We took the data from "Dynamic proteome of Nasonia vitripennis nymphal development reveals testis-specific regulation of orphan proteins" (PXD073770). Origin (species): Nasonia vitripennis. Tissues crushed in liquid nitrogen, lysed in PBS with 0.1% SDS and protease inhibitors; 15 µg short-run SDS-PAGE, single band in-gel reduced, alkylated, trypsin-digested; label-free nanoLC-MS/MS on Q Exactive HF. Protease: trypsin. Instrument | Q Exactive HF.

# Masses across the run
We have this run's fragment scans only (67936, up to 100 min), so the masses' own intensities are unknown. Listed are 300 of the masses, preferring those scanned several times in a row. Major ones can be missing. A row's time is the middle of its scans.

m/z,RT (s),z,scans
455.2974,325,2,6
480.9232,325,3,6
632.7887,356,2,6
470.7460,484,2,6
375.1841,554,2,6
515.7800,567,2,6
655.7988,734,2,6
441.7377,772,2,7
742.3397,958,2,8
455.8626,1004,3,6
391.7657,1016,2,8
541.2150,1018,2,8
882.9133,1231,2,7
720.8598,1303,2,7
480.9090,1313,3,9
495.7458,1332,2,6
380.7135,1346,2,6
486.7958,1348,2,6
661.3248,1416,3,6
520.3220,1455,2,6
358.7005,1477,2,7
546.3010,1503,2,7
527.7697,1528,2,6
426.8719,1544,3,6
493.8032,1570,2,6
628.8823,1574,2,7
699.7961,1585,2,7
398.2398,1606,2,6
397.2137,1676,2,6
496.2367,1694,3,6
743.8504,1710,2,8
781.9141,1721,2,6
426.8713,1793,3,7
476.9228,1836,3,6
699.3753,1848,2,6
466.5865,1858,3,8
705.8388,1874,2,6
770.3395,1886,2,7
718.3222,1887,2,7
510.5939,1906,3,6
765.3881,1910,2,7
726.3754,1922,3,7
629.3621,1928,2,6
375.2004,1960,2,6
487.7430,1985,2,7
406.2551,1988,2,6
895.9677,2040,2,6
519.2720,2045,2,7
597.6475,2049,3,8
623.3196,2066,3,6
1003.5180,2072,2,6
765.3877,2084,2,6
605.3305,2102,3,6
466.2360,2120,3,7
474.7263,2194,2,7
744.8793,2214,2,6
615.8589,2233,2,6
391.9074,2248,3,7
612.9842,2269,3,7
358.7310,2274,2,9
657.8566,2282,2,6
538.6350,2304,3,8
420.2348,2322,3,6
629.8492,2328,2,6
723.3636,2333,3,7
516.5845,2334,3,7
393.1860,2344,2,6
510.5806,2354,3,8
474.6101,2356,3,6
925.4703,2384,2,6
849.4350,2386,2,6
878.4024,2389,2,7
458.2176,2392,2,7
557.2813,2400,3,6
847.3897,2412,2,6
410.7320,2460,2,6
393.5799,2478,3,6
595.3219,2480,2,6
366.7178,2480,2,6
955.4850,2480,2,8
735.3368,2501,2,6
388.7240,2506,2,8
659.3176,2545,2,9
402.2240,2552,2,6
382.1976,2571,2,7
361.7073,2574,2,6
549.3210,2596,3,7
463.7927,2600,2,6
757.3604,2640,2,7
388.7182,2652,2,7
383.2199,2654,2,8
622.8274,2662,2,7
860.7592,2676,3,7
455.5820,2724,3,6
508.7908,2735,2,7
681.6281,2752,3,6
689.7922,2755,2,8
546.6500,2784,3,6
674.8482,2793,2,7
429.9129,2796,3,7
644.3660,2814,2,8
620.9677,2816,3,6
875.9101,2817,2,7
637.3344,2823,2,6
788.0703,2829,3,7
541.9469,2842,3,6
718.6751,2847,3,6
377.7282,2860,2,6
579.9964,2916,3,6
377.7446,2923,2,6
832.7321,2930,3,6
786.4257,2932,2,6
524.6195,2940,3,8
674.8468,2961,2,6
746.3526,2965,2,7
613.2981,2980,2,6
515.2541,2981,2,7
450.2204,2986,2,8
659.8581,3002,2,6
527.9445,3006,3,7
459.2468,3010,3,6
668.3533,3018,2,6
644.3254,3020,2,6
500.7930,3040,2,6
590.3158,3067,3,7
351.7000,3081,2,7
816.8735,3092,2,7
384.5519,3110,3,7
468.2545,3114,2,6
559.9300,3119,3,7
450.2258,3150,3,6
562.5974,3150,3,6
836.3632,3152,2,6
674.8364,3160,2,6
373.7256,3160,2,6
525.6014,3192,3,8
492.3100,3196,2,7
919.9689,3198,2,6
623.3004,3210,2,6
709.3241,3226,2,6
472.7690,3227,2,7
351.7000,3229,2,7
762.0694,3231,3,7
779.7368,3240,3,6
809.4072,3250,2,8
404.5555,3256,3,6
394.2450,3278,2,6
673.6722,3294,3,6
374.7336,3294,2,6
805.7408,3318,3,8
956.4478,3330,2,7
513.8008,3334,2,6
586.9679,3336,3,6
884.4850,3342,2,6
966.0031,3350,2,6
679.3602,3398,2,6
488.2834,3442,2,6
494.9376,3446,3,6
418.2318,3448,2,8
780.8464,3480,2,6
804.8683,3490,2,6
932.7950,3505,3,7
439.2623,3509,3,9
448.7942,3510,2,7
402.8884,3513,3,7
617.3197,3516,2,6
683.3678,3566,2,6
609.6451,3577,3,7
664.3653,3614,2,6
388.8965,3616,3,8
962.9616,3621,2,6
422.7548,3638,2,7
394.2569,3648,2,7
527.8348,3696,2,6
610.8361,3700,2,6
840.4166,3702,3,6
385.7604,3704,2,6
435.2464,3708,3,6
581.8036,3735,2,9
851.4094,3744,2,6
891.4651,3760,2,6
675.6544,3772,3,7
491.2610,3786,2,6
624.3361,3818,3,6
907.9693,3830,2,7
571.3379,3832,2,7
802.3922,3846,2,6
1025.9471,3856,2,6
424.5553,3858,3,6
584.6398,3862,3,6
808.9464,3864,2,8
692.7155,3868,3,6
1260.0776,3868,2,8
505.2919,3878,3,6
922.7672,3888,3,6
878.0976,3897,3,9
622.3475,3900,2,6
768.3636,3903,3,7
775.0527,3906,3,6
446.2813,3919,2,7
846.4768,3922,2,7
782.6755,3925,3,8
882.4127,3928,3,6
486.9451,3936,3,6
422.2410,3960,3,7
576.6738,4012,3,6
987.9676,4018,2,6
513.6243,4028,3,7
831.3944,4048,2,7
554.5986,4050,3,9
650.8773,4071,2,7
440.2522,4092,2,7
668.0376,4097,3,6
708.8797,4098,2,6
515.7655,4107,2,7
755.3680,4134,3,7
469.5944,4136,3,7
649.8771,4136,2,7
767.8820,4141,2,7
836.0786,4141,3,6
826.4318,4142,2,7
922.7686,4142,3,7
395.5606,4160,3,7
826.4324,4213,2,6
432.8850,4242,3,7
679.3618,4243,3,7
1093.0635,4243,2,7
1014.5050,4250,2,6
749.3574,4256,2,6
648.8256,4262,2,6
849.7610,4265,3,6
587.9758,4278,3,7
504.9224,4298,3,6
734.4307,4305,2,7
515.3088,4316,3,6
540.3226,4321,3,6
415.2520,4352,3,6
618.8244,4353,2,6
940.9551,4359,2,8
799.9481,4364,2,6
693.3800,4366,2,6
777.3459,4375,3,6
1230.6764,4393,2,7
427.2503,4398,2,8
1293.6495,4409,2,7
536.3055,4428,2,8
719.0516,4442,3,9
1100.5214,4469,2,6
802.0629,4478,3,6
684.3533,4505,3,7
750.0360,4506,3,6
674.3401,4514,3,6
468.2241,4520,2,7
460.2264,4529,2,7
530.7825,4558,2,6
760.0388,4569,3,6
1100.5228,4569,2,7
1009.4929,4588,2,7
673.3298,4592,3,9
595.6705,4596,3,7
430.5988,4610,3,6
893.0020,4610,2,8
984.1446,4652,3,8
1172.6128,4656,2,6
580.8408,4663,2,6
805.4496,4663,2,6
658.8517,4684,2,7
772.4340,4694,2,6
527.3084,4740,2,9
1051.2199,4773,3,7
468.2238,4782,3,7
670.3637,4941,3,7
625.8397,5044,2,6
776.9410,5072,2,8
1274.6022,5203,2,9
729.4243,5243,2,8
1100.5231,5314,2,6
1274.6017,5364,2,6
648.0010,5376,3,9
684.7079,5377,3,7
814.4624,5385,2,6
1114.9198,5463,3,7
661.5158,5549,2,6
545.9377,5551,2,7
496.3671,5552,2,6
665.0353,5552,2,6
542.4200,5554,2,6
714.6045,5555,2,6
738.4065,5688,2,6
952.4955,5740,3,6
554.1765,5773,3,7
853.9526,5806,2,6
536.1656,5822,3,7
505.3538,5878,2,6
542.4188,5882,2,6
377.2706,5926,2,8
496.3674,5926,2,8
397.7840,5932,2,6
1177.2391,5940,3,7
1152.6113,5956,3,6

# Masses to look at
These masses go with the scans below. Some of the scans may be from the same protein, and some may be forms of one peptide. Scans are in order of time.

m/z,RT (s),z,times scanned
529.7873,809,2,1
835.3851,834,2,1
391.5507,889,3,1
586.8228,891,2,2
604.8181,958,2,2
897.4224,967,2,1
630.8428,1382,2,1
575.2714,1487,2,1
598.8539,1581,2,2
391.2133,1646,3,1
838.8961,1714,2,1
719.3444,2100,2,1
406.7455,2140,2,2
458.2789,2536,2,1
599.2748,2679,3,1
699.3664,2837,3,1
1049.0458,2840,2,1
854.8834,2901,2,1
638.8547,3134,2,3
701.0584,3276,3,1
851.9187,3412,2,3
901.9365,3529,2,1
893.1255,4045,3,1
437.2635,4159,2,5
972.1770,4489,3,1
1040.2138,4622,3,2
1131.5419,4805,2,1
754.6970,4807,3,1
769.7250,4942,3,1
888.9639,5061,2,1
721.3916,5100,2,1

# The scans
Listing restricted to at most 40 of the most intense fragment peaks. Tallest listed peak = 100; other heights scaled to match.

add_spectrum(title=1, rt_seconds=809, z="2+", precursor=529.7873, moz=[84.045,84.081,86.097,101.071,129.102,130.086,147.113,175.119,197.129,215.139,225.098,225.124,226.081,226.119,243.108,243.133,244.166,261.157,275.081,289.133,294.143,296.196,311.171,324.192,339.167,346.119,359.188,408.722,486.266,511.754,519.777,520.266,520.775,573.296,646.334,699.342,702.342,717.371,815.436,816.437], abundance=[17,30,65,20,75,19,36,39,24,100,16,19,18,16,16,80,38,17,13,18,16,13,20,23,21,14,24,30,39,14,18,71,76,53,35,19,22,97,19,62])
What each peak is: 84.05: imm E-H2O; 84.08: imm K-NH3; 86.10: imm L/I; 129.10: y1-H2O; 130.09: y1-NH3; 147.11: y1; 215.14: a2; 225.12: b2-H2O; 243.13: b2; 244.17: y2; 275.08: internal NC(cam); 289.13: internal C(cam)K; 324.19: b3-H2O; 346.12: internal ANC(cam); 359.19: y6++; 408.72: y7++; 646.33: y5; 717.37: y6; 816.44: y7
Interpretation: ELVANC(cam)KPK [secure]
Source protein: Ubiquitin carboxyl-terminal hydrolase 7 (A0A7M7R2D1)

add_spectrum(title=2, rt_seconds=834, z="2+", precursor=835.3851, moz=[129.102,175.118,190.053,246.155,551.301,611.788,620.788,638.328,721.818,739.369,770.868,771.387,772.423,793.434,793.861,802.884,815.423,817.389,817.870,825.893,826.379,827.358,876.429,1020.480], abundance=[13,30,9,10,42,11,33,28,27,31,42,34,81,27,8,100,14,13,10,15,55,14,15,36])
What each peak is: 175.12: y1; 246.16: y2; 551.30: y5; 611.79: y12-H2O++; 620.79: y12++; 638.33: y6; 721.82: y14++; 739.37: y7; 826.38: precursor-H2O++; 876.43: y8; 1020.48: y10
Interpretation: LNSDGYGSHTSPAHAR [secure]
Source protein: Proton channel OtopLc (A0A7M7Q9L0)

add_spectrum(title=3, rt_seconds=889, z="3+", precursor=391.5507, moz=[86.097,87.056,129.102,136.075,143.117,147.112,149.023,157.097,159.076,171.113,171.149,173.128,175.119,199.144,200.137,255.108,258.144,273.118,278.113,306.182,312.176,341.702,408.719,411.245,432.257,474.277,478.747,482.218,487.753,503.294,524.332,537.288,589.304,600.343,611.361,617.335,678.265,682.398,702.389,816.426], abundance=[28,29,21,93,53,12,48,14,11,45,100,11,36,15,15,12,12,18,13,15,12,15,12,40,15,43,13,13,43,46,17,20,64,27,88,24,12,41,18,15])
What each peak is: 86.10: imm L/I; 87.06: imm N; 129.10: y1-H2O; 147.11: y1; 171.15: a2; 199.14: b2; 255.11: internal GTN-H2O; 258.14: internal VGT; 273.12: internal GTN; 408.72: y7++; 474.28: y4; 478.75: y9-H2O++; 487.75: y9++; 537.29: y10++; 589.30: y5; 702.39: y6; 816.43: y7
Interpretation: VVGTNIDGNRK [secure]
Source protein: Small ribosomal subunit protein uS13 (A0A7M7QJM0)

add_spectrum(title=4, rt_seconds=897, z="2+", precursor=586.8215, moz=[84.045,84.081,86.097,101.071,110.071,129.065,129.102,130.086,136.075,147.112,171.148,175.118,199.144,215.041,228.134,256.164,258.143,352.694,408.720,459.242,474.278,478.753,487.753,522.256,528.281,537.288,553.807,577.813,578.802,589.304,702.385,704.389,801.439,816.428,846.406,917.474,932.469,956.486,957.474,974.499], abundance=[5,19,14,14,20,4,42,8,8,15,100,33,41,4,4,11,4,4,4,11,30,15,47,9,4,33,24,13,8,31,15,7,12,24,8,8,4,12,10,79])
Same neutral mass as scan 3, at another charge and at about the same time. Recurring here: scan 3's y1, y4, y5, y6, y7, y7++, y9++ and y10++.
What each peak is: 84.08: imm K-NH3; 86.10: imm L/I; 129.10: y1-H2O; 130.09: y1-NH3; 147.11: y1; 171.15: a2; 199.14: b2; 228.13: internal NI; 256.16: b3; 258.14: internal VGT; 408.72: y7++; 459.24: y8++; 474.28: y4; 478.75: y9-H2O++; 487.75: y9++; 528.28: y10-H2O++; 537.29: y10++; 577.81: precursor-H2O++; 589.30: y5; 702.39: y6; 816.43: y7; 917.47: y8; 956.49: y9-H2O; 957.47: y9-NH3; 974.50: y9
Interpretation: VVGTNIDGNRK [secure]
Source protein: Small ribosomal subunit protein uS13 (A0A7M7QJM0)

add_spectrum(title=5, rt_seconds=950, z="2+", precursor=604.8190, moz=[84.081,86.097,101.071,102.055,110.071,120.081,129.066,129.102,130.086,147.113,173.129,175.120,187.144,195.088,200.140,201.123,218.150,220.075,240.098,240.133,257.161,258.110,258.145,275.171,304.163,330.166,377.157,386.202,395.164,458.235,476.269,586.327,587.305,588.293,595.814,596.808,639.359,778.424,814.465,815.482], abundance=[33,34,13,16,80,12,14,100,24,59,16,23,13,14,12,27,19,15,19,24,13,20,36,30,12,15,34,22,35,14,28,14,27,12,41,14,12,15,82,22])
What each peak is: 84.08: imm K-NH3; 101.07: imm Q; 102.06: a1; 110.07: imm H; 129.10: y1-H2O; 130.09: y1-NH3; 147.11: y1; 173.13: internal TV-CO; 201.12: internal TV; 240.10: b2-H2O; 258.11: b2; 258.15: y2-H2O; 330.17: internal TVE; 377.16: b3-H2O; 395.16: b3; 458.24: b9-H2O++; 476.27: y4; 595.81: precursor-H2O++; 814.47: y8
Interpretation: EQHPAVATVEK [probable]
Source protein: Apolipoprotein D (100118091, A0A7M7GC72)

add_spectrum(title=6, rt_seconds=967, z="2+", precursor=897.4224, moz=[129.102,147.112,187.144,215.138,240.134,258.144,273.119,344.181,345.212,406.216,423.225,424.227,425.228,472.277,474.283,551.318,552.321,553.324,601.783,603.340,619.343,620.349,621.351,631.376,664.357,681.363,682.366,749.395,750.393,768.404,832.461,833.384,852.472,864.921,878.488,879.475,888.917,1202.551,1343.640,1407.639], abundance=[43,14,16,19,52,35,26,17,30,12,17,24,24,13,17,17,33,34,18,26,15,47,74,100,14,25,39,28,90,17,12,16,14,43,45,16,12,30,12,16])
What each peak is: no assignments
Interpretation: not identified

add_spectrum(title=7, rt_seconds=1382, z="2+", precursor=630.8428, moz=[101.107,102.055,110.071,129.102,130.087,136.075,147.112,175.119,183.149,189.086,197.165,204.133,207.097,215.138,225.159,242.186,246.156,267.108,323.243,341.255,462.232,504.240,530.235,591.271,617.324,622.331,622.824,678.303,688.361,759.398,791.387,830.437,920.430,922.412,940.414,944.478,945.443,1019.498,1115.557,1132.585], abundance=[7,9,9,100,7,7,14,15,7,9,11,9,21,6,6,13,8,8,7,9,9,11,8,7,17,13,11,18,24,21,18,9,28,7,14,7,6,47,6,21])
What each peak is: 101.11: a1; 102.06: imm E; 129.10: y1-H2O; 130.09: y1-NH3; 147.11: y1; 204.13: y2; 225.16: b2-NH3; 242.19: b2; 323.24: b3-H2O; 341.26: b3; 462.23: y5; 591.27: y6; 622.33: precursor-NH3++; 678.30: y7; 791.39: y8; 920.43: y9; 1019.50: y10; 1115.56: y11-NH3; 1132.59: y11
Interpretation: KLVELSENGSGK [secure]
Source protein: Ubiquitin carboxyl-terminal hydrolase 7 (A0A7M7R2D1)
Probably co-isolated: KRADEESENAAALEEAR [z=3] - 175.12: y1; 246.16: y2; 504.24: y4; 617.32: y5; 688.36: y6; 759.40: y7; 830.44: y8; 944.48: y9

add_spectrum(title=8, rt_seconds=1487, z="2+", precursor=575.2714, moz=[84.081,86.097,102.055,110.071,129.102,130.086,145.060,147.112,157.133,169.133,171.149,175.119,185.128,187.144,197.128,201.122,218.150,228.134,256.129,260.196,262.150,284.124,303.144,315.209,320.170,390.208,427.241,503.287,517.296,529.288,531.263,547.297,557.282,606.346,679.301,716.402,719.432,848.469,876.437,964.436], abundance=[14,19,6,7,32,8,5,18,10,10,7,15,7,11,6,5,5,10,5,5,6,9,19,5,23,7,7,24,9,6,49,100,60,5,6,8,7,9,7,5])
What each peak is: 86.10: imm L/I; 102.06: imm E; 145.06: b2; 175.12: y1; 262.15: y2; 390.21: y3; 503.29: y4; 716.40: y6; 876.44: y7
Interpretation: SGEC(cam)NVLQSR [secure]
Source protein: Uncharacterized protein (A0A7M7IW27)

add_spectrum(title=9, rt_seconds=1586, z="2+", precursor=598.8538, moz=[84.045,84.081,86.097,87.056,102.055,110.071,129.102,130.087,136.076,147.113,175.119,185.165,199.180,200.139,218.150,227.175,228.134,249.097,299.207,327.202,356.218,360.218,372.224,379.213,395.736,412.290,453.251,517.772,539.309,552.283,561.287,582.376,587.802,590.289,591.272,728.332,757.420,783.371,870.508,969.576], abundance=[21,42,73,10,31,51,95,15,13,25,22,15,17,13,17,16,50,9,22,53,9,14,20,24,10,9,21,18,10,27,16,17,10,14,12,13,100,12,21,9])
What each peak is: 84.05: imm E-H2O; 84.08: imm K-NH3; 86.10: imm L/I; 87.06: a2; 102.06: imm E; 129.10: y1-H2O; 130.09: y1-NH3; 147.11: y1; 200.14: a3; 228.13: b3; 299.21: a4; 327.20: b4; 379.21: y7++; 757.42: y7; 870.51: y8; 969.58: y9
Interpretation: GGIVIPEKAQGK [probable]
Source protein: 10 kDa heat shock protein, mitochondrial (100114790, A0A7M7G263)

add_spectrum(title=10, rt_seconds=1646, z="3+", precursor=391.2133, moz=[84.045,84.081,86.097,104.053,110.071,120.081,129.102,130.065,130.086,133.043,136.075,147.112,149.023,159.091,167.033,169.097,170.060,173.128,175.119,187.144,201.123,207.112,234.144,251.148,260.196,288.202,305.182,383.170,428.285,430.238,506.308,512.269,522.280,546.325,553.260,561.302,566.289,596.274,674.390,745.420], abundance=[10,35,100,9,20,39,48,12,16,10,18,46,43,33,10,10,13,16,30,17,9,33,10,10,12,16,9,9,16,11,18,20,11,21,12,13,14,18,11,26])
What each peak is: 84.08: imm K-NH3; 86.10: imm L/I; 104.05: imm M; 120.08: imm F; 129.10: y1-H2O; 130.09: y1-NH3; 147.11: y1; 260.20: y2; 522.28: b4; 561.30: y5-H2O
Interpretation: KVM(ox)FAM(ox)TAIK [favoured] / IHSLDSTLASK [outside chance]
More than one sequence is compatible with the scan.
Source protein: Small ribosomal subunit protein uS13 (A0A7M7QJM0), if the peptide is right

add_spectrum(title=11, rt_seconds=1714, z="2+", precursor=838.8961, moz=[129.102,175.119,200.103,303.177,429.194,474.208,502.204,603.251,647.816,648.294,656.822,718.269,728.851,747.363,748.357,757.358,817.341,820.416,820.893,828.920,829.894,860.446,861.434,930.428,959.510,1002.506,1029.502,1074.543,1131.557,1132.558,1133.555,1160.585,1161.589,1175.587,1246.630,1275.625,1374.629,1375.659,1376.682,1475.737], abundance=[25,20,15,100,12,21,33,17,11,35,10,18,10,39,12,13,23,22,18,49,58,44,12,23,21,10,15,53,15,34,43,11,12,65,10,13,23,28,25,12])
What each peak is: 175.12: y1; 303.18: y2; 474.21: a5; 502.20: b5; 603.25: b6; 647.82: y11-H2O++; 648.29: y5; 656.82: y11++; 718.27: b7; 728.85: y13++; 747.36: y6; 748.36: y14-H2O++; 757.36: y14++; 817.34: b8; 829.89: precursor-H2O++; 860.45: y7; 930.43: b9; 959.51: y8; 1029.50: b10; 1074.54: y9; 1175.59: y10; 1374.63: b13
Interpretation: YGSGHTDVIVTEDQR [secure]
Source protein: Delta-1-pyrroline-5-carboxylate synthase (100120123, A0A7M7J0B5)

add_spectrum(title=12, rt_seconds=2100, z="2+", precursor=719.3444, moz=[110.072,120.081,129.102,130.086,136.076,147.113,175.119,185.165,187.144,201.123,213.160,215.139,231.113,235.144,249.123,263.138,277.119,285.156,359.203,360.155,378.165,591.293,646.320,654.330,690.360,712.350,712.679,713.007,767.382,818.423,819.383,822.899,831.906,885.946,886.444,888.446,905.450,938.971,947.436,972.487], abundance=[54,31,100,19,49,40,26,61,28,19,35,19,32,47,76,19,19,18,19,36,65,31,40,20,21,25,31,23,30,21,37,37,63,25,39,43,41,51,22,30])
What each peak is: 136.08: imm Y; 175.12: y1; 235.14: a2; 263.14: b2; 360.16: b3-H2O; 378.17: b3; 654.33: y6-CH4SO; 819.38: y7; 947.44: y8
Interpretation: YVDIQTPNQM(ox)GR [favoured]
Source protein: Calpain-A (100119123, A0A7M7QTD1), if the peptide is right

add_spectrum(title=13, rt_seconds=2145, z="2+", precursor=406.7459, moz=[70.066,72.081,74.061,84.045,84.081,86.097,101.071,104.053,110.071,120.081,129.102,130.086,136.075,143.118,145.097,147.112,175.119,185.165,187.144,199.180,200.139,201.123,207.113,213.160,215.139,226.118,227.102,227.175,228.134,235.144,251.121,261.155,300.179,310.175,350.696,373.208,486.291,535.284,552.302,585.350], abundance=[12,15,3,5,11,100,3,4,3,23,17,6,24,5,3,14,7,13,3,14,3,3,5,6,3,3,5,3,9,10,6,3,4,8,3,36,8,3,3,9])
Against scan 9, the neutral mass is about 384.22 Da lighter. Recurring here: that scan's b3 and y1. Shifted by that mass: that scan's y7 to 373.21 (y3 here), y8 to 486.29 (y4 here).
What each peak is: 70.07: imm P; 72.08: imm V; 84.05: imm E-H2O; 84.08: imm K-NH3; 86.10: imm L/I; 129.10: y1-H2O; 130.09: y1-NH3; 147.11: y1; 185.17: internal IV-CO; 200.14: a3; 213.16: internal IV; 227.10: internal PE; 228.13: b3; 373.21: y3; 486.29: y4
Interpretation: GGIVIPEK [secure]
Source protein: 10 kDa heat shock protein, mitochondrial (100114790, A0A7M7G263)

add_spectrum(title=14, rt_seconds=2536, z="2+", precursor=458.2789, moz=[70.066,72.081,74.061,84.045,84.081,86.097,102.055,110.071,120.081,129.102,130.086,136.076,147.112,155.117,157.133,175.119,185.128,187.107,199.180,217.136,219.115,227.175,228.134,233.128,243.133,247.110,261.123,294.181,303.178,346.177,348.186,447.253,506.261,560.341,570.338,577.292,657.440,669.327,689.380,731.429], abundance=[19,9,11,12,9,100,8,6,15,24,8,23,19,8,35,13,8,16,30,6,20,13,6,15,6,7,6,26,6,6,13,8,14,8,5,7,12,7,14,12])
What each peak is: 72.08: imm V; 84.05: imm E-H2O; 84.08: imm K-NH3; 86.10: imm L/I; 102.06: imm E; 129.10: y1-H2O; 130.09: y1-NH3; 147.11: y1; 199.18: a2; 227.18: b2; 348.19: y3; 447.25: y4; 560.34: y5; 689.38: y6
Interpretation: ILEIVSNK [secure]
Source protein: Ubiquitin carboxyl-terminal hydrolase 7 (A0A7M7R2D1)

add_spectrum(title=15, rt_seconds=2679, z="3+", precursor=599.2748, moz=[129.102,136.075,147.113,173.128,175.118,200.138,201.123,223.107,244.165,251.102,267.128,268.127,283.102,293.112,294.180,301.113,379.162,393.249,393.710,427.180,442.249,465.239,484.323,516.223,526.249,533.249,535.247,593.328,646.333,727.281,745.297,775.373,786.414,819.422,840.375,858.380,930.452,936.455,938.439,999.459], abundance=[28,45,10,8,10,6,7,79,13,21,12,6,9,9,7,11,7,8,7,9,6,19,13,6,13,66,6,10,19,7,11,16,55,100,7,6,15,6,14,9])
What each peak is: 136.08: imm Y; 175.12: y1; 267.13: y4++; 516.22: b4; 533.25: y4; 646.33: y5; 727.28: b6-H2O; 745.30: b6; 775.37: y6; 840.38: b7-H2O; 858.38: b7; 938.44: y7
Interpretation: EEKENDIYELPTC(cam)R [secure]
Source protein: Ubiquitin carboxyl-terminal hydrolase 7 (A0A7M7R2D1)

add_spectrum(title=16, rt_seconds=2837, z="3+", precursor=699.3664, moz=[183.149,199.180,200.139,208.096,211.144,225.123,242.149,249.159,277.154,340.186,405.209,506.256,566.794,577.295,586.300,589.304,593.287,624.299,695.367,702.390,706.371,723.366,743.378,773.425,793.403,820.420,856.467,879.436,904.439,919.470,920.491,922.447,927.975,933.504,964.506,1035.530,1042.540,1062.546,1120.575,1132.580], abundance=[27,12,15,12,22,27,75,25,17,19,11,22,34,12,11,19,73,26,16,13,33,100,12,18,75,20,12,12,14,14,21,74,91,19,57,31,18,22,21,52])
What each peak is: 183.15: internal PL-CO; 211.14: internal PL; 225.12: b2-NH3; 242.15: b2; 340.19: internal PLE; 405.21: y4; 506.26: y5; 566.79: y11++; 593.29: y6; 706.37: y7; 793.40: y8; 904.44: y9-H2O; 922.45: y9; 927.98: y18++; 964.51: b9; 1035.53: y10; 1132.58: y11
Interpretation: LQPGPKEDVPLESLSTNGSK [secure]
Source protein: Ubiquitin carboxyl-terminal hydrolase 7 (A0A7M7R2D1)
Probably co-isolated: YLAEFAIGNDRK [z=2] - 277.15: b2; 589.30: y5; 624.30: b5; 702.39: y6; 773.43: y7; 920.49: y8; 1120.58: y10

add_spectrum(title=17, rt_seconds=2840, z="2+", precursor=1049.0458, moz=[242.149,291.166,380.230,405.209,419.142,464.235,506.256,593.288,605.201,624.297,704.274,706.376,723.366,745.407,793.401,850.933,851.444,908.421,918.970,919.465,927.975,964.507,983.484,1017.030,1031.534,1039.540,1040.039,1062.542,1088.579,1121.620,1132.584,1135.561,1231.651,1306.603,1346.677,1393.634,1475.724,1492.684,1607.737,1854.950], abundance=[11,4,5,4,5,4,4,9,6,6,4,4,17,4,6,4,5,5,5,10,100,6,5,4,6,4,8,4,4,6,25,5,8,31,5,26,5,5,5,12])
What each peak is: 242.15: b2; 291.17: y3; 380.23: internal PGPK; 405.21: y4; 506.26: y5; 593.29: y6; 624.30: internal PGPKED; 706.38: y7; 793.40: y8; 850.93: y16++; 918.97: y18-H2O++; 919.47: y18-NH3++; 927.98: y18++; 964.51: b9; 983.48: y19-NH3++; 1039.54: precursor-H2O++; 1040.04: precursor-NH3++; 1132.58: y11; 1231.65: y12; 1346.68: y13; 1475.72: y14; 1854.95: y18
Interpretation: LQPGPKEDVPLESLSTNGSK with an M+1 precursor [secure]
Source protein: Ubiquitin carboxyl-terminal hydrolase 7 (A0A7M7R2D1)

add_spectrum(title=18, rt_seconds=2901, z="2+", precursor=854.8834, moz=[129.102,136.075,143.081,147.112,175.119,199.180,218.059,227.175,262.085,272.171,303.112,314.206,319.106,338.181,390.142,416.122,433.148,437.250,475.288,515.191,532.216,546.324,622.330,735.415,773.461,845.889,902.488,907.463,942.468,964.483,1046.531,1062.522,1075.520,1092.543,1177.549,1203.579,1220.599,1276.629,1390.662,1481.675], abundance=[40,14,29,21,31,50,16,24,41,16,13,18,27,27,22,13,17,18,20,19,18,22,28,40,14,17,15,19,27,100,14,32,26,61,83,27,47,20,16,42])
What each peak is: 129.10: y1-H2O; 147.11: y1; 218.06: b2; 319.11: b3; 416.12: b4-NH3; 433.15: b4; 475.29: y4; 515.19: b5-NH3; 532.22: b5; 546.32: y5; 902.49: y8; 1062.52: y9; 1177.55: y10; 1276.63: y11; 1390.66: y12
Interpretation: C(cam)GTNVDC(cam)ENLANTLK [secure]
Source protein: Caspase-1 (100115867, A0A7M7GET5)

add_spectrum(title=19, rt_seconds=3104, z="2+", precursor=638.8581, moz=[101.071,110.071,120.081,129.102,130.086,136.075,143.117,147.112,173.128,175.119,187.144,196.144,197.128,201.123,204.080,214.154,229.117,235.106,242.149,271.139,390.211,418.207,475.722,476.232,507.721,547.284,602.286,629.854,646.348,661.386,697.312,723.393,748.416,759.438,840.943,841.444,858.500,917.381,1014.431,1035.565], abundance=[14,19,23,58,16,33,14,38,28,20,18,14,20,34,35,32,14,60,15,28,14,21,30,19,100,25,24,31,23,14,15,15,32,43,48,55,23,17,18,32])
What each peak is: 120.08: imm F; 129.10: a2; 130.09: y1-NH3; 147.11: y1; 271.14: b3; 390.21: a4; 418.21: b4; 547.28: y5; 646.35: y6; 759.44: y7; 858.50: y8
Interpretation: VGNFVLVANNTK with an M+1 precursor [probable]
Source protein: Aspartate aminotransferase (100120655, A0A7M7HB28)

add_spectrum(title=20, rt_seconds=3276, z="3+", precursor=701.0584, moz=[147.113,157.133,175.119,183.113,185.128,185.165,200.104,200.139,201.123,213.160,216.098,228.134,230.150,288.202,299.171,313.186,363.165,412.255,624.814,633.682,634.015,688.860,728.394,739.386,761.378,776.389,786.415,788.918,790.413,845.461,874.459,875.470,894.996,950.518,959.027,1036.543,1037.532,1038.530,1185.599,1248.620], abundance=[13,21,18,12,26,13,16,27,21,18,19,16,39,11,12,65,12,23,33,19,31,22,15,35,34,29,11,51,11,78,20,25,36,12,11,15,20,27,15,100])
What each peak is: 147.11: y1; 157.13: a2; 183.11: internal VT-H2O; 185.13: b2; 185.17: internal VL-CO; 200.10: internal AQ; 200.14: internal QV-CO; 201.12: internal VT; 213.16: internal VL; 228.13: internal QV; 230.15: internal TK; 299.17: internal AQV; 313.19: b3; 412.26: b4; 624.81: y10++; 688.86: y11++; 739.39: y12++; 776.39: y6; 788.92: y13++; 845.46: y14++; 895.00: y15++; 950.52: y16-NH3++; 959.03: y16++; 1036.54: y8; 1248.62: y10
Interpretation: LAQVLVTKPDFLNEETRK [secure]
Source protein: Delta-1-pyrroline-5-carboxylate synthase (100120123, A0A7M7J0B5)

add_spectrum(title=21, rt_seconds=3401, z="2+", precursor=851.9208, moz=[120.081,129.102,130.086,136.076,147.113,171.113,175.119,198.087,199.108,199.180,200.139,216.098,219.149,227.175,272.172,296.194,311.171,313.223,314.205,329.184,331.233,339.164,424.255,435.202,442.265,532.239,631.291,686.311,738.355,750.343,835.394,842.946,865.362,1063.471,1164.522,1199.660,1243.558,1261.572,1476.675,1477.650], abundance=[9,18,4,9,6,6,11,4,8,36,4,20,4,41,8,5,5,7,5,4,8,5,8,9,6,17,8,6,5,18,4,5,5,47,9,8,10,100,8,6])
What each peak is: 171.11: internal PT-CO; 175.12: y1; 198.09: internal SQ-H2O; 199.11: internal PT; 199.18: a2; 216.10: internal SQ; 227.18: b2; 296.19: b3-H2O; 311.17: internal LSQ-H2O; 314.21: b3; 329.18: internal LSQ; 424.26: b4-H2O; 435.20: y3; 442.27: b4; 532.24: y9++; 631.29: y11++; 686.31: y12-H2O++; 750.34: y6; 865.36: y7; 1063.47: y9; 1164.52: y10; 1243.56: y11-H2O; 1261.57: y11; 1476.68: y13
Interpretation: LLSQPTPTDSLDMER [secure]
Source protein: Proton channel OtopLc (A0A7M7Q9L0)

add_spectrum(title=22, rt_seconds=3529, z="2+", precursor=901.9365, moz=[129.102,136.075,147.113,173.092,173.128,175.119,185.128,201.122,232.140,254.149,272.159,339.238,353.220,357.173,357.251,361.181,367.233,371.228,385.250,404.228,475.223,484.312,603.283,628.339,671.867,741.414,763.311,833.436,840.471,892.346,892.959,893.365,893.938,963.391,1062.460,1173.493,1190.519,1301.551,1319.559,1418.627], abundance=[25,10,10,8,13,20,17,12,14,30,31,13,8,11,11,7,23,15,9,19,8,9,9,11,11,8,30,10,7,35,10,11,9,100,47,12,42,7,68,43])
What each peak is: 173.13: internal SI-CO; 175.12: y1; 185.13: b2; 201.12: internal SI; 232.14: y2; 254.15: b3-H2O; 272.16: b3; 357.17: internal VEQ; 361.18: y3; 367.23: b4-H2O; 371.23: internal ASIV; 475.22: y4; 484.31: b5; 603.28: y5; 741.41: b7; 763.31: y6; 963.39: y8; 1062.46: y9; 1173.49: y10-NH3; 1190.52: y10; 1301.55: y11-H2O; 1319.56: y11; 1418.63: y12
Interpretation: LASIVEQVAEC(cam)QNEGR [secure]
Source protein: Delta-1-pyrroline-5-carboxylate synthase (100120123, A0A7M7J0B5)

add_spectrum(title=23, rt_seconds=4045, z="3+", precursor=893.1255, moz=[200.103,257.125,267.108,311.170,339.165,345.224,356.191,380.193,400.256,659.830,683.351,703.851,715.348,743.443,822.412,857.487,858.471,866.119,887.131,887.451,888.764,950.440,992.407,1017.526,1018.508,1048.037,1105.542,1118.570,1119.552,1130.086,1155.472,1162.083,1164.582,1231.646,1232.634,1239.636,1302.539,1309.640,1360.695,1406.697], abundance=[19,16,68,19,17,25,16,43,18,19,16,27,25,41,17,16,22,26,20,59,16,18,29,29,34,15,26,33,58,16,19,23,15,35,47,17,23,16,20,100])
What each peak is: no assignments
Interpretation: not identified

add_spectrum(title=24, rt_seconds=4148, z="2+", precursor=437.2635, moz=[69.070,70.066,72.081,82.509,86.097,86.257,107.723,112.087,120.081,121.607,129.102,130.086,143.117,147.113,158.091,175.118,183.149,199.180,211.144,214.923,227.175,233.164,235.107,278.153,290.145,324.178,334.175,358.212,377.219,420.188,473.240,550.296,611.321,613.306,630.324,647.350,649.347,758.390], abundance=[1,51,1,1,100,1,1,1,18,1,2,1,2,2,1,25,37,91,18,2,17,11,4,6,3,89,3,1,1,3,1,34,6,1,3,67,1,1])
What each peak is: 70.07: imm P; 86.10: imm L/I; 112.09: imm R-NH3; 120.08: imm F; 158.09: y1-NH3; 175.12: y1; 183.15: internal IP-CO; 199.18: a2; 211.14: internal IP; 227.18: b2; 290.15: y2; 324.18: y5++; 358.21: internal PLF; 420.19: y3-NH3; 473.24: internal PLFD; 550.30: y4; 630.32: y5-NH3; 647.35: y5
Interpretation: LIPLFDR [probable]
Source protein: 10 kDa heat shock protein, mitochondrial (100114790, A0A7M7G263)

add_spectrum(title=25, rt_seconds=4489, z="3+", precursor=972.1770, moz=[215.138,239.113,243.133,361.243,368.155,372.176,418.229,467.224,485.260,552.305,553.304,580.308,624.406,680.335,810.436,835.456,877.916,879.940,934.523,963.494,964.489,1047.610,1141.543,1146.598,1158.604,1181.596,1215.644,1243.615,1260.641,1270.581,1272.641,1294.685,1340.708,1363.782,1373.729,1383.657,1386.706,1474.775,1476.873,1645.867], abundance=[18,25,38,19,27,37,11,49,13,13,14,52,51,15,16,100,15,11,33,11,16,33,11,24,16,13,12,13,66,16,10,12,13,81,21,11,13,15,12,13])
What each peak is: 215.14: a2; 243.13: b2; 372.18: b3; 418.23: y7++; 485.26: b4; 835.46: y7; 877.92: b15++; 934.52: y8; 1047.61: y9; 1158.60: y20-NH3++; 1181.60: b10; 1215.64: y21++; 1294.69: b11
Interpretation: IEEIPKDELNLSEDEILVPVAHFHK [probable]
Source protein: Ubiquitin carboxyl-terminal hydrolase 7 (A0A7M7R2D1)

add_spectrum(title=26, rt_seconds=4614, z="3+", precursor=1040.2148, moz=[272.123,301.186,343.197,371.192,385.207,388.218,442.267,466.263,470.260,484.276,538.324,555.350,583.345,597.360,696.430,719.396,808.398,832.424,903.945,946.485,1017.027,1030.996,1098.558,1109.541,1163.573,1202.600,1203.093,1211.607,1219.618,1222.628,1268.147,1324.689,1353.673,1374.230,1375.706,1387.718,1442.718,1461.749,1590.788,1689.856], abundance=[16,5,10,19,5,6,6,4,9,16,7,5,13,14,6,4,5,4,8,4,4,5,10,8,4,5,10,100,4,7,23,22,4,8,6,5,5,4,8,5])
What each peak is: 272.12: b3; 343.20: a4; 371.19: b4; 442.27: a5; 470.26: b5; 555.35: a6; 583.35: b6; 696.43: b7; 719.40: y5; 1017.03: y17++; 1098.56: y18++; 1202.60: y9-NH3; 1203.09: y20-NH3++; 1211.61: y20++; 1219.62: y9; 1268.15: y21++; 1324.69: y22++; 1374.23: y23++; 1461.75: y11; 1590.79: y12; 1689.86: y13
Interpretation: VGDVVLLPEYGGTKVELEENKEFHLFR with an M+1 precursor [probable]
Source protein: 10 kDa heat shock protein, mitochondrial (100114790, A0A7M7G263)

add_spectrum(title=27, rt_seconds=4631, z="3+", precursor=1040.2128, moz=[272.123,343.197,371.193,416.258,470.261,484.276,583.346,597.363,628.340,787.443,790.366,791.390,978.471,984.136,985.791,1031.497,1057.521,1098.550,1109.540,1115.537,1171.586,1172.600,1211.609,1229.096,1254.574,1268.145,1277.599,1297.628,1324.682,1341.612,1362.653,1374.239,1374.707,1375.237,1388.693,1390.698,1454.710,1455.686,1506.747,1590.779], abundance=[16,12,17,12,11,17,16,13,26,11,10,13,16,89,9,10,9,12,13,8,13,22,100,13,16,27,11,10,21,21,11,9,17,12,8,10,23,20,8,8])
What each peak is: 272.12: b3; 343.20: a4; 371.19: b4; 470.26: b5; 583.35: b6; 1098.55: y18++; 1211.61: y20++; 1268.15: y21++; 1324.68: y22++; 1374.24: y23++; 1590.78: y12
Interpretation: VGDVVLLPEYGGTKVELEENKEFHLFR with an M+1 precursor [probable]
Source protein: 10 kDa heat shock protein, mitochondrial (100114790, A0A7M7G263)

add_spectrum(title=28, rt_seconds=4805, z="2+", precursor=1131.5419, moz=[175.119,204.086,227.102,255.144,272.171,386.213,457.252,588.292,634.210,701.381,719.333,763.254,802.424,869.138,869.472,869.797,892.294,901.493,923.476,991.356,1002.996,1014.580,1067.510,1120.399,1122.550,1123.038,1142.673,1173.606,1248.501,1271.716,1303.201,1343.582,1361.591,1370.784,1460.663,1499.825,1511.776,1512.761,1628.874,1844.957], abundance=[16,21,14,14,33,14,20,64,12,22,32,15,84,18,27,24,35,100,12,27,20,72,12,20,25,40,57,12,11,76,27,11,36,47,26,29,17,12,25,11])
What each peak is: 175.12: y1; 255.14: y2-NH3; 272.17: y2; 386.21: y3; 457.25: y4; 588.29: y5; 634.21: b6; 701.38: y6; 763.25: b7; 802.42: y7; 892.29: b8; 901.49: y8; 991.36: b9; 1003.00: y17++; 1014.58: y9; 1067.51: y18++; 1120.40: b10; 1122.55: precursor-H2O++; 1123.04: precursor-NH3++; 1142.67: y10; 1248.50: b11; 1271.72: y11; 1343.58: b12-H2O; 1361.59: b12; 1370.78: y12; 1460.66: b13; 1499.83: y13; 1628.87: y14; 1844.96: y16
Interpretation: AGEC(cam)SEEEVEKIVTIMANPR [secure]
Source protein: Small ribosomal subunit protein uS13 (A0A7M7QJM0)

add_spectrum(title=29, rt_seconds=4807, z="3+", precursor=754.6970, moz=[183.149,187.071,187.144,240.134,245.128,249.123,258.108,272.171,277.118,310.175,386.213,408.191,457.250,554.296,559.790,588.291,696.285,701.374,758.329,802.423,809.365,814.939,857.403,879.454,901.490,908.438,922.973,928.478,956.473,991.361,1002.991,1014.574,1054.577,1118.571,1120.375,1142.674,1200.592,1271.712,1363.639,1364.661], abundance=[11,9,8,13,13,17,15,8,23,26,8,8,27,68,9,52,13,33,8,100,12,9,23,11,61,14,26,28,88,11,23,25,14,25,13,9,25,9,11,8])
Same neutral mass as scan 28, at another charge and at about the same time. Recurring here: that scan's y5, y6, y7, y8, y9, y10, y11 and y17++.
What each peak is: 187.07: internal GE; 258.11: b3; 272.17: y2; 386.21: y3; 457.25: y4; 588.29: y5; 701.37: y6; 802.42: y7; 814.94: y14++; 879.45: y15++; 901.49: y8; 922.97: y16++; 991.36: b9; 1002.99: y17++; 1014.57: y9; 1142.67: y10; 1271.71: y11
Interpretation: AGEC(cam)SEEEVEKIVTIMANPR [secure]
Source protein: Small ribosomal subunit protein uS13 (A0A7M7QJM0)
Probably co-isolated: RDWWNVVPFYK [z=2] - 310.18: y2; 554.30: y4; 857.40: b6; 956.47: b7; 1200.59: b9

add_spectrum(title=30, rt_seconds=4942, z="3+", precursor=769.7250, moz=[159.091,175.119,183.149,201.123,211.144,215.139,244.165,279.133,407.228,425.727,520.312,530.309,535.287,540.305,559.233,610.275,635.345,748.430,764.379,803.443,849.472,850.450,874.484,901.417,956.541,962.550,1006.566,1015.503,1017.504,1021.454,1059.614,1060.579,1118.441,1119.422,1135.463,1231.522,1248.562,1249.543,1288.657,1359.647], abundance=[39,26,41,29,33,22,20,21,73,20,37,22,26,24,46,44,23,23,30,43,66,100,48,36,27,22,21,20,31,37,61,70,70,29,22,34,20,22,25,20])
What each peak is: 407.23: y3; 520.31: y4; 530.31: y9++; 540.31: internal PLTID; 559.23: b9-H2O++; 635.35: y5; 748.43: y6; 849.47: y7; 962.55: y8; 1059.61: y9; 1118.44: b9-NH3; 1135.46: b9; 1231.52: b10-NH3; 1248.56: b10
Interpretation: QFDYLHESDIPLTIDIPYK [probable]
Source protein: Lipid scramblase CLPTM1L (A0A7M7H8P0)

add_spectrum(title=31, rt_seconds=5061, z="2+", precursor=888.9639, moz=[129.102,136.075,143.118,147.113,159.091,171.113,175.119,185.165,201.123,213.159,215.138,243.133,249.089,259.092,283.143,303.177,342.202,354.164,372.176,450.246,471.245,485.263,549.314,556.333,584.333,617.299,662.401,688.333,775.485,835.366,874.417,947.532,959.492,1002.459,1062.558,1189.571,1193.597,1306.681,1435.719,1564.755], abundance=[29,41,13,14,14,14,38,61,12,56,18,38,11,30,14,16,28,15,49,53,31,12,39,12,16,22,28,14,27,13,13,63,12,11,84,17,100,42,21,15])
What each peak is: 175.12: y1; 185.17: a2; 213.16: b2; 215.14: internal LE-CO; 243.13: internal LE; 259.09: internal EE; 303.18: y2; 342.20: b3; 354.16: internal LEE-H2O; 372.18: internal LEE; 450.25: y3; 471.25: b4; 485.26: internal LEEL; 549.31: y4; 556.33: a5; 584.33: b5; 662.40: y5; 775.49: y6; 947.53: y8; 1062.56: y9; 1193.60: y10; 1306.68: y11; 1435.72: y12; 1564.76: y13
Interpretation: VLEELMDGDIIVFQR [secure]
Source protein: Ubiquitin carboxyl-terminal hydrolase 7 (A0A7M7R2D1)

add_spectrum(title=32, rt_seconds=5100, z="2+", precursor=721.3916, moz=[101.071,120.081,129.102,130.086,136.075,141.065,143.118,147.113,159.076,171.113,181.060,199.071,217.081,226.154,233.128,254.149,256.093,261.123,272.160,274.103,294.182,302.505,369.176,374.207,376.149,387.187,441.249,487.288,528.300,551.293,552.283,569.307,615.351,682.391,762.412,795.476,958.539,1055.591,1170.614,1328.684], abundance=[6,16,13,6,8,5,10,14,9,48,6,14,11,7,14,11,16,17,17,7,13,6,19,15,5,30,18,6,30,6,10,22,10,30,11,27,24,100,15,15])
What each peak is: 101.07: imm Q; 120.08: imm F; 129.10: y1-H2O; 130.09: y1-NH3; 136.08: imm Y; 141.07: internal GT-H2O; 143.12: a2; 147.11: y1; 159.08: internal GT; 171.11: b2; 199.07: internal TD-H2O; 217.08: internal TD; 233.13: internal PY-CO; 254.15: b3-H2O; 256.09: internal GTD-H2O; 261.12: internal PY; 272.16: b3; 274.10: internal GTD; 294.18: y2; 369.18: b4-H2O; 374.21: internal PYL; 376.15: internal DPY; 387.19: b4; 441.25: y3; 487.29: internal PYLL; 528.30: y8++; 551.29: y4-H2O; 552.28: y4-NH3; 569.31: y4; 615.35: internal PYLLQ; 682.39: y5; 762.41: internal PYLLQF; 795.48: y6; 958.54: y7; 1055.59: y8; 1170.61: y9; 1328.68: y11
Interpretation: LGTDPYLLQFFK [secure]
Source protein: Ubiquitin carboxyl-terminal hydrolase 7 (A0A7M7R2D1)

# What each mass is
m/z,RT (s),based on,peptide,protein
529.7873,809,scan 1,ELVANC(cam)KPK,Ubiquitin carboxyl-terminal hydrolase 7 (A0A7M7R2D1)
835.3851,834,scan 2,LNSDGYGSHTSPAHAR,Proton channel OtopLc (A0A7M7Q9L0)
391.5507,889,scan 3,VVGTNIDGNRK,Small ribosomal subunit protein uS13 (A0A7M7QJM0)
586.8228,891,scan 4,VVGTNIDGNRK,Small ribosomal subunit protein uS13 (A0A7M7QJM0)
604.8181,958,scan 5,EQHPAVATVEK,Apolipoprotein D (A0A7M7GC72)
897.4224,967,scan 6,unlabelled,-
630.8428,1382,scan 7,KLVELSENGSGK,Ubiquitin carboxyl-terminal hydrolase 7 (A0A7M7R2D1)
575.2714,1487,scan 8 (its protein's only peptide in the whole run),SGEC(cam)NVLQSR,Uncharacterized protein (A0A7M7IW27) (rests on one peptide)
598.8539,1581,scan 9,GGIVIPEKAQGK,"10 kDa heat shock protein, mitochondrial (A0A7M7G263)"
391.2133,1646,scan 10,KVM(ox)FAM(ox)TAIK (uncertain),"Small ribosomal subunit protein uS13 (A0A7M7QJM0), if the peptide is right"
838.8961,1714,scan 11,YGSGHTDVIVTEDQR,Delta-1-pyrroline-5-carboxylate synthase (A0A7M7J0B5)
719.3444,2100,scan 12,YVDIQTPNQM(ox)GR (uncertain),"Calpain-A (A0A7M7QTD1), if the peptide is right"
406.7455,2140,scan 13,GGIVIPEK,"10 kDa heat shock protein, mitochondrial (A0A7M7G263)"
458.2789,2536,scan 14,ILEIVSNK,Ubiquitin carboxyl-terminal hydrolase 7 (A0A7M7R2D1)
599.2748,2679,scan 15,EEKENDIYELPTC(cam)R,Ubiquitin carboxyl-terminal hydrolase 7 (A0A7M7R2D1)
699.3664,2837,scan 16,LQPGPKEDVPLESLSTNGSK,Ubiquitin carboxyl-terminal hydrolase 7 (A0A7M7R2D1)
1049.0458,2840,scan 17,LQPGPKEDVPLESLSTNGSK with an M+1 precursor,Ubiquitin carboxyl-terminal hydrolase 7 (A0A7M7R2D1)
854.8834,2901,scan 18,C(cam)GTNVDC(cam)ENLANTLK,Caspase-1 (A0A7M7GET5)
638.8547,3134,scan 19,VGNFVLVANNTK with an M+1 precursor,Aspartate aminotransferase (A0A7M7HB28)
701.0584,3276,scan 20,LAQVLVTKPDFLNEETRK,Delta-1-pyrroline-5-carboxylate synthase (A0A7M7J0B5)
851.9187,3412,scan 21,LLSQPTPTDSLDMER,Proton channel OtopLc (A0A7M7Q9L0)
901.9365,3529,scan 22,LASIVEQVAEC(cam)QNEGR,Delta-1-pyrroline-5-carboxylate synthase (A0A7M7J0B5)
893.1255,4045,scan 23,unlabelled,-
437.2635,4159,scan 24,LIPLFDR,"10 kDa heat shock protein, mitochondrial (A0A7M7G263)"
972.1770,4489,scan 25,IEEIPKDELNLSEDEILVPVAHFHK,Ubiquitin carboxyl-terminal hydrolase 7 (A0A7M7R2D1)
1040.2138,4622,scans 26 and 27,VGDVVLLPEYGGTKVELEENKEFHLFR with an M+1 precursor,"10 kDa heat shock protein, mitochondrial (A0A7M7G263)"
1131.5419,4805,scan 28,AGEC(cam)SEEEVEKIVTIMANPR,Small ribosomal subunit protein uS13 (A0A7M7QJM0)
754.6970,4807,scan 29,AGEC(cam)SEEEVEKIVTIMANPR,Small ribosomal subunit protein uS13 (A0A7M7QJM0)
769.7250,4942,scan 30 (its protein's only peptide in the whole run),QFDYLHESDIPLTIDIPYK,Lipid scramblase CLPTM1L (A0A7M7H8P0) (rests on one peptide)
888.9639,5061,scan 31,VLEELMDGDIIVFQR,Ubiquitin carboxyl-terminal hydrolase 7 (A0A7M7R2D1)
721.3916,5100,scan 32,LGTDPYLLQFFK,Ubiquitin carboxyl-terminal hydrolase 7 (A0A7M7R2D1)

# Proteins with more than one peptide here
- Scans 1, 7, 14, 15, 16, 17, 25, 31 and 32: 8 peptides of Ubiquitin carboxyl-terminal hydrolase 7 (A0A7M7R2D1). These scans cover residues 755-783, 829-840, 862-870, 926-937, 940-967 and 971-995 of its 1109 residues.
- Scans 2 and 21: 2 peptides of Proton channel OtopLc (A0A7M7Q9L0). These scans cover residues 91-105 and 160-175 of its 990 residues.
- Scans 3, 4, 28 and 29: 2 peptides of Small ribosomal subunit protein uS13 (A0A7M7QJM0). These scans cover residues 15-25 and 56-75 of its 152 residues. Scan 10 may belong here too.
- Scans 9, 13, 24, 26 and 27: 4 peptides of 10 kDa heat shock protein, mitochondrial (100114790, A0A7M7G263). These scans cover residues 10-16, 30-41 and 68-94 of its 104 residues.
- Scans 11, 20 and 22: 3 peptides of Delta-1-pyrroline-5-carboxylate synthase (100120123, A0A7M7J0B5). These scans cover residues 89-104, 177-194 and 684-698 of its 786 residues.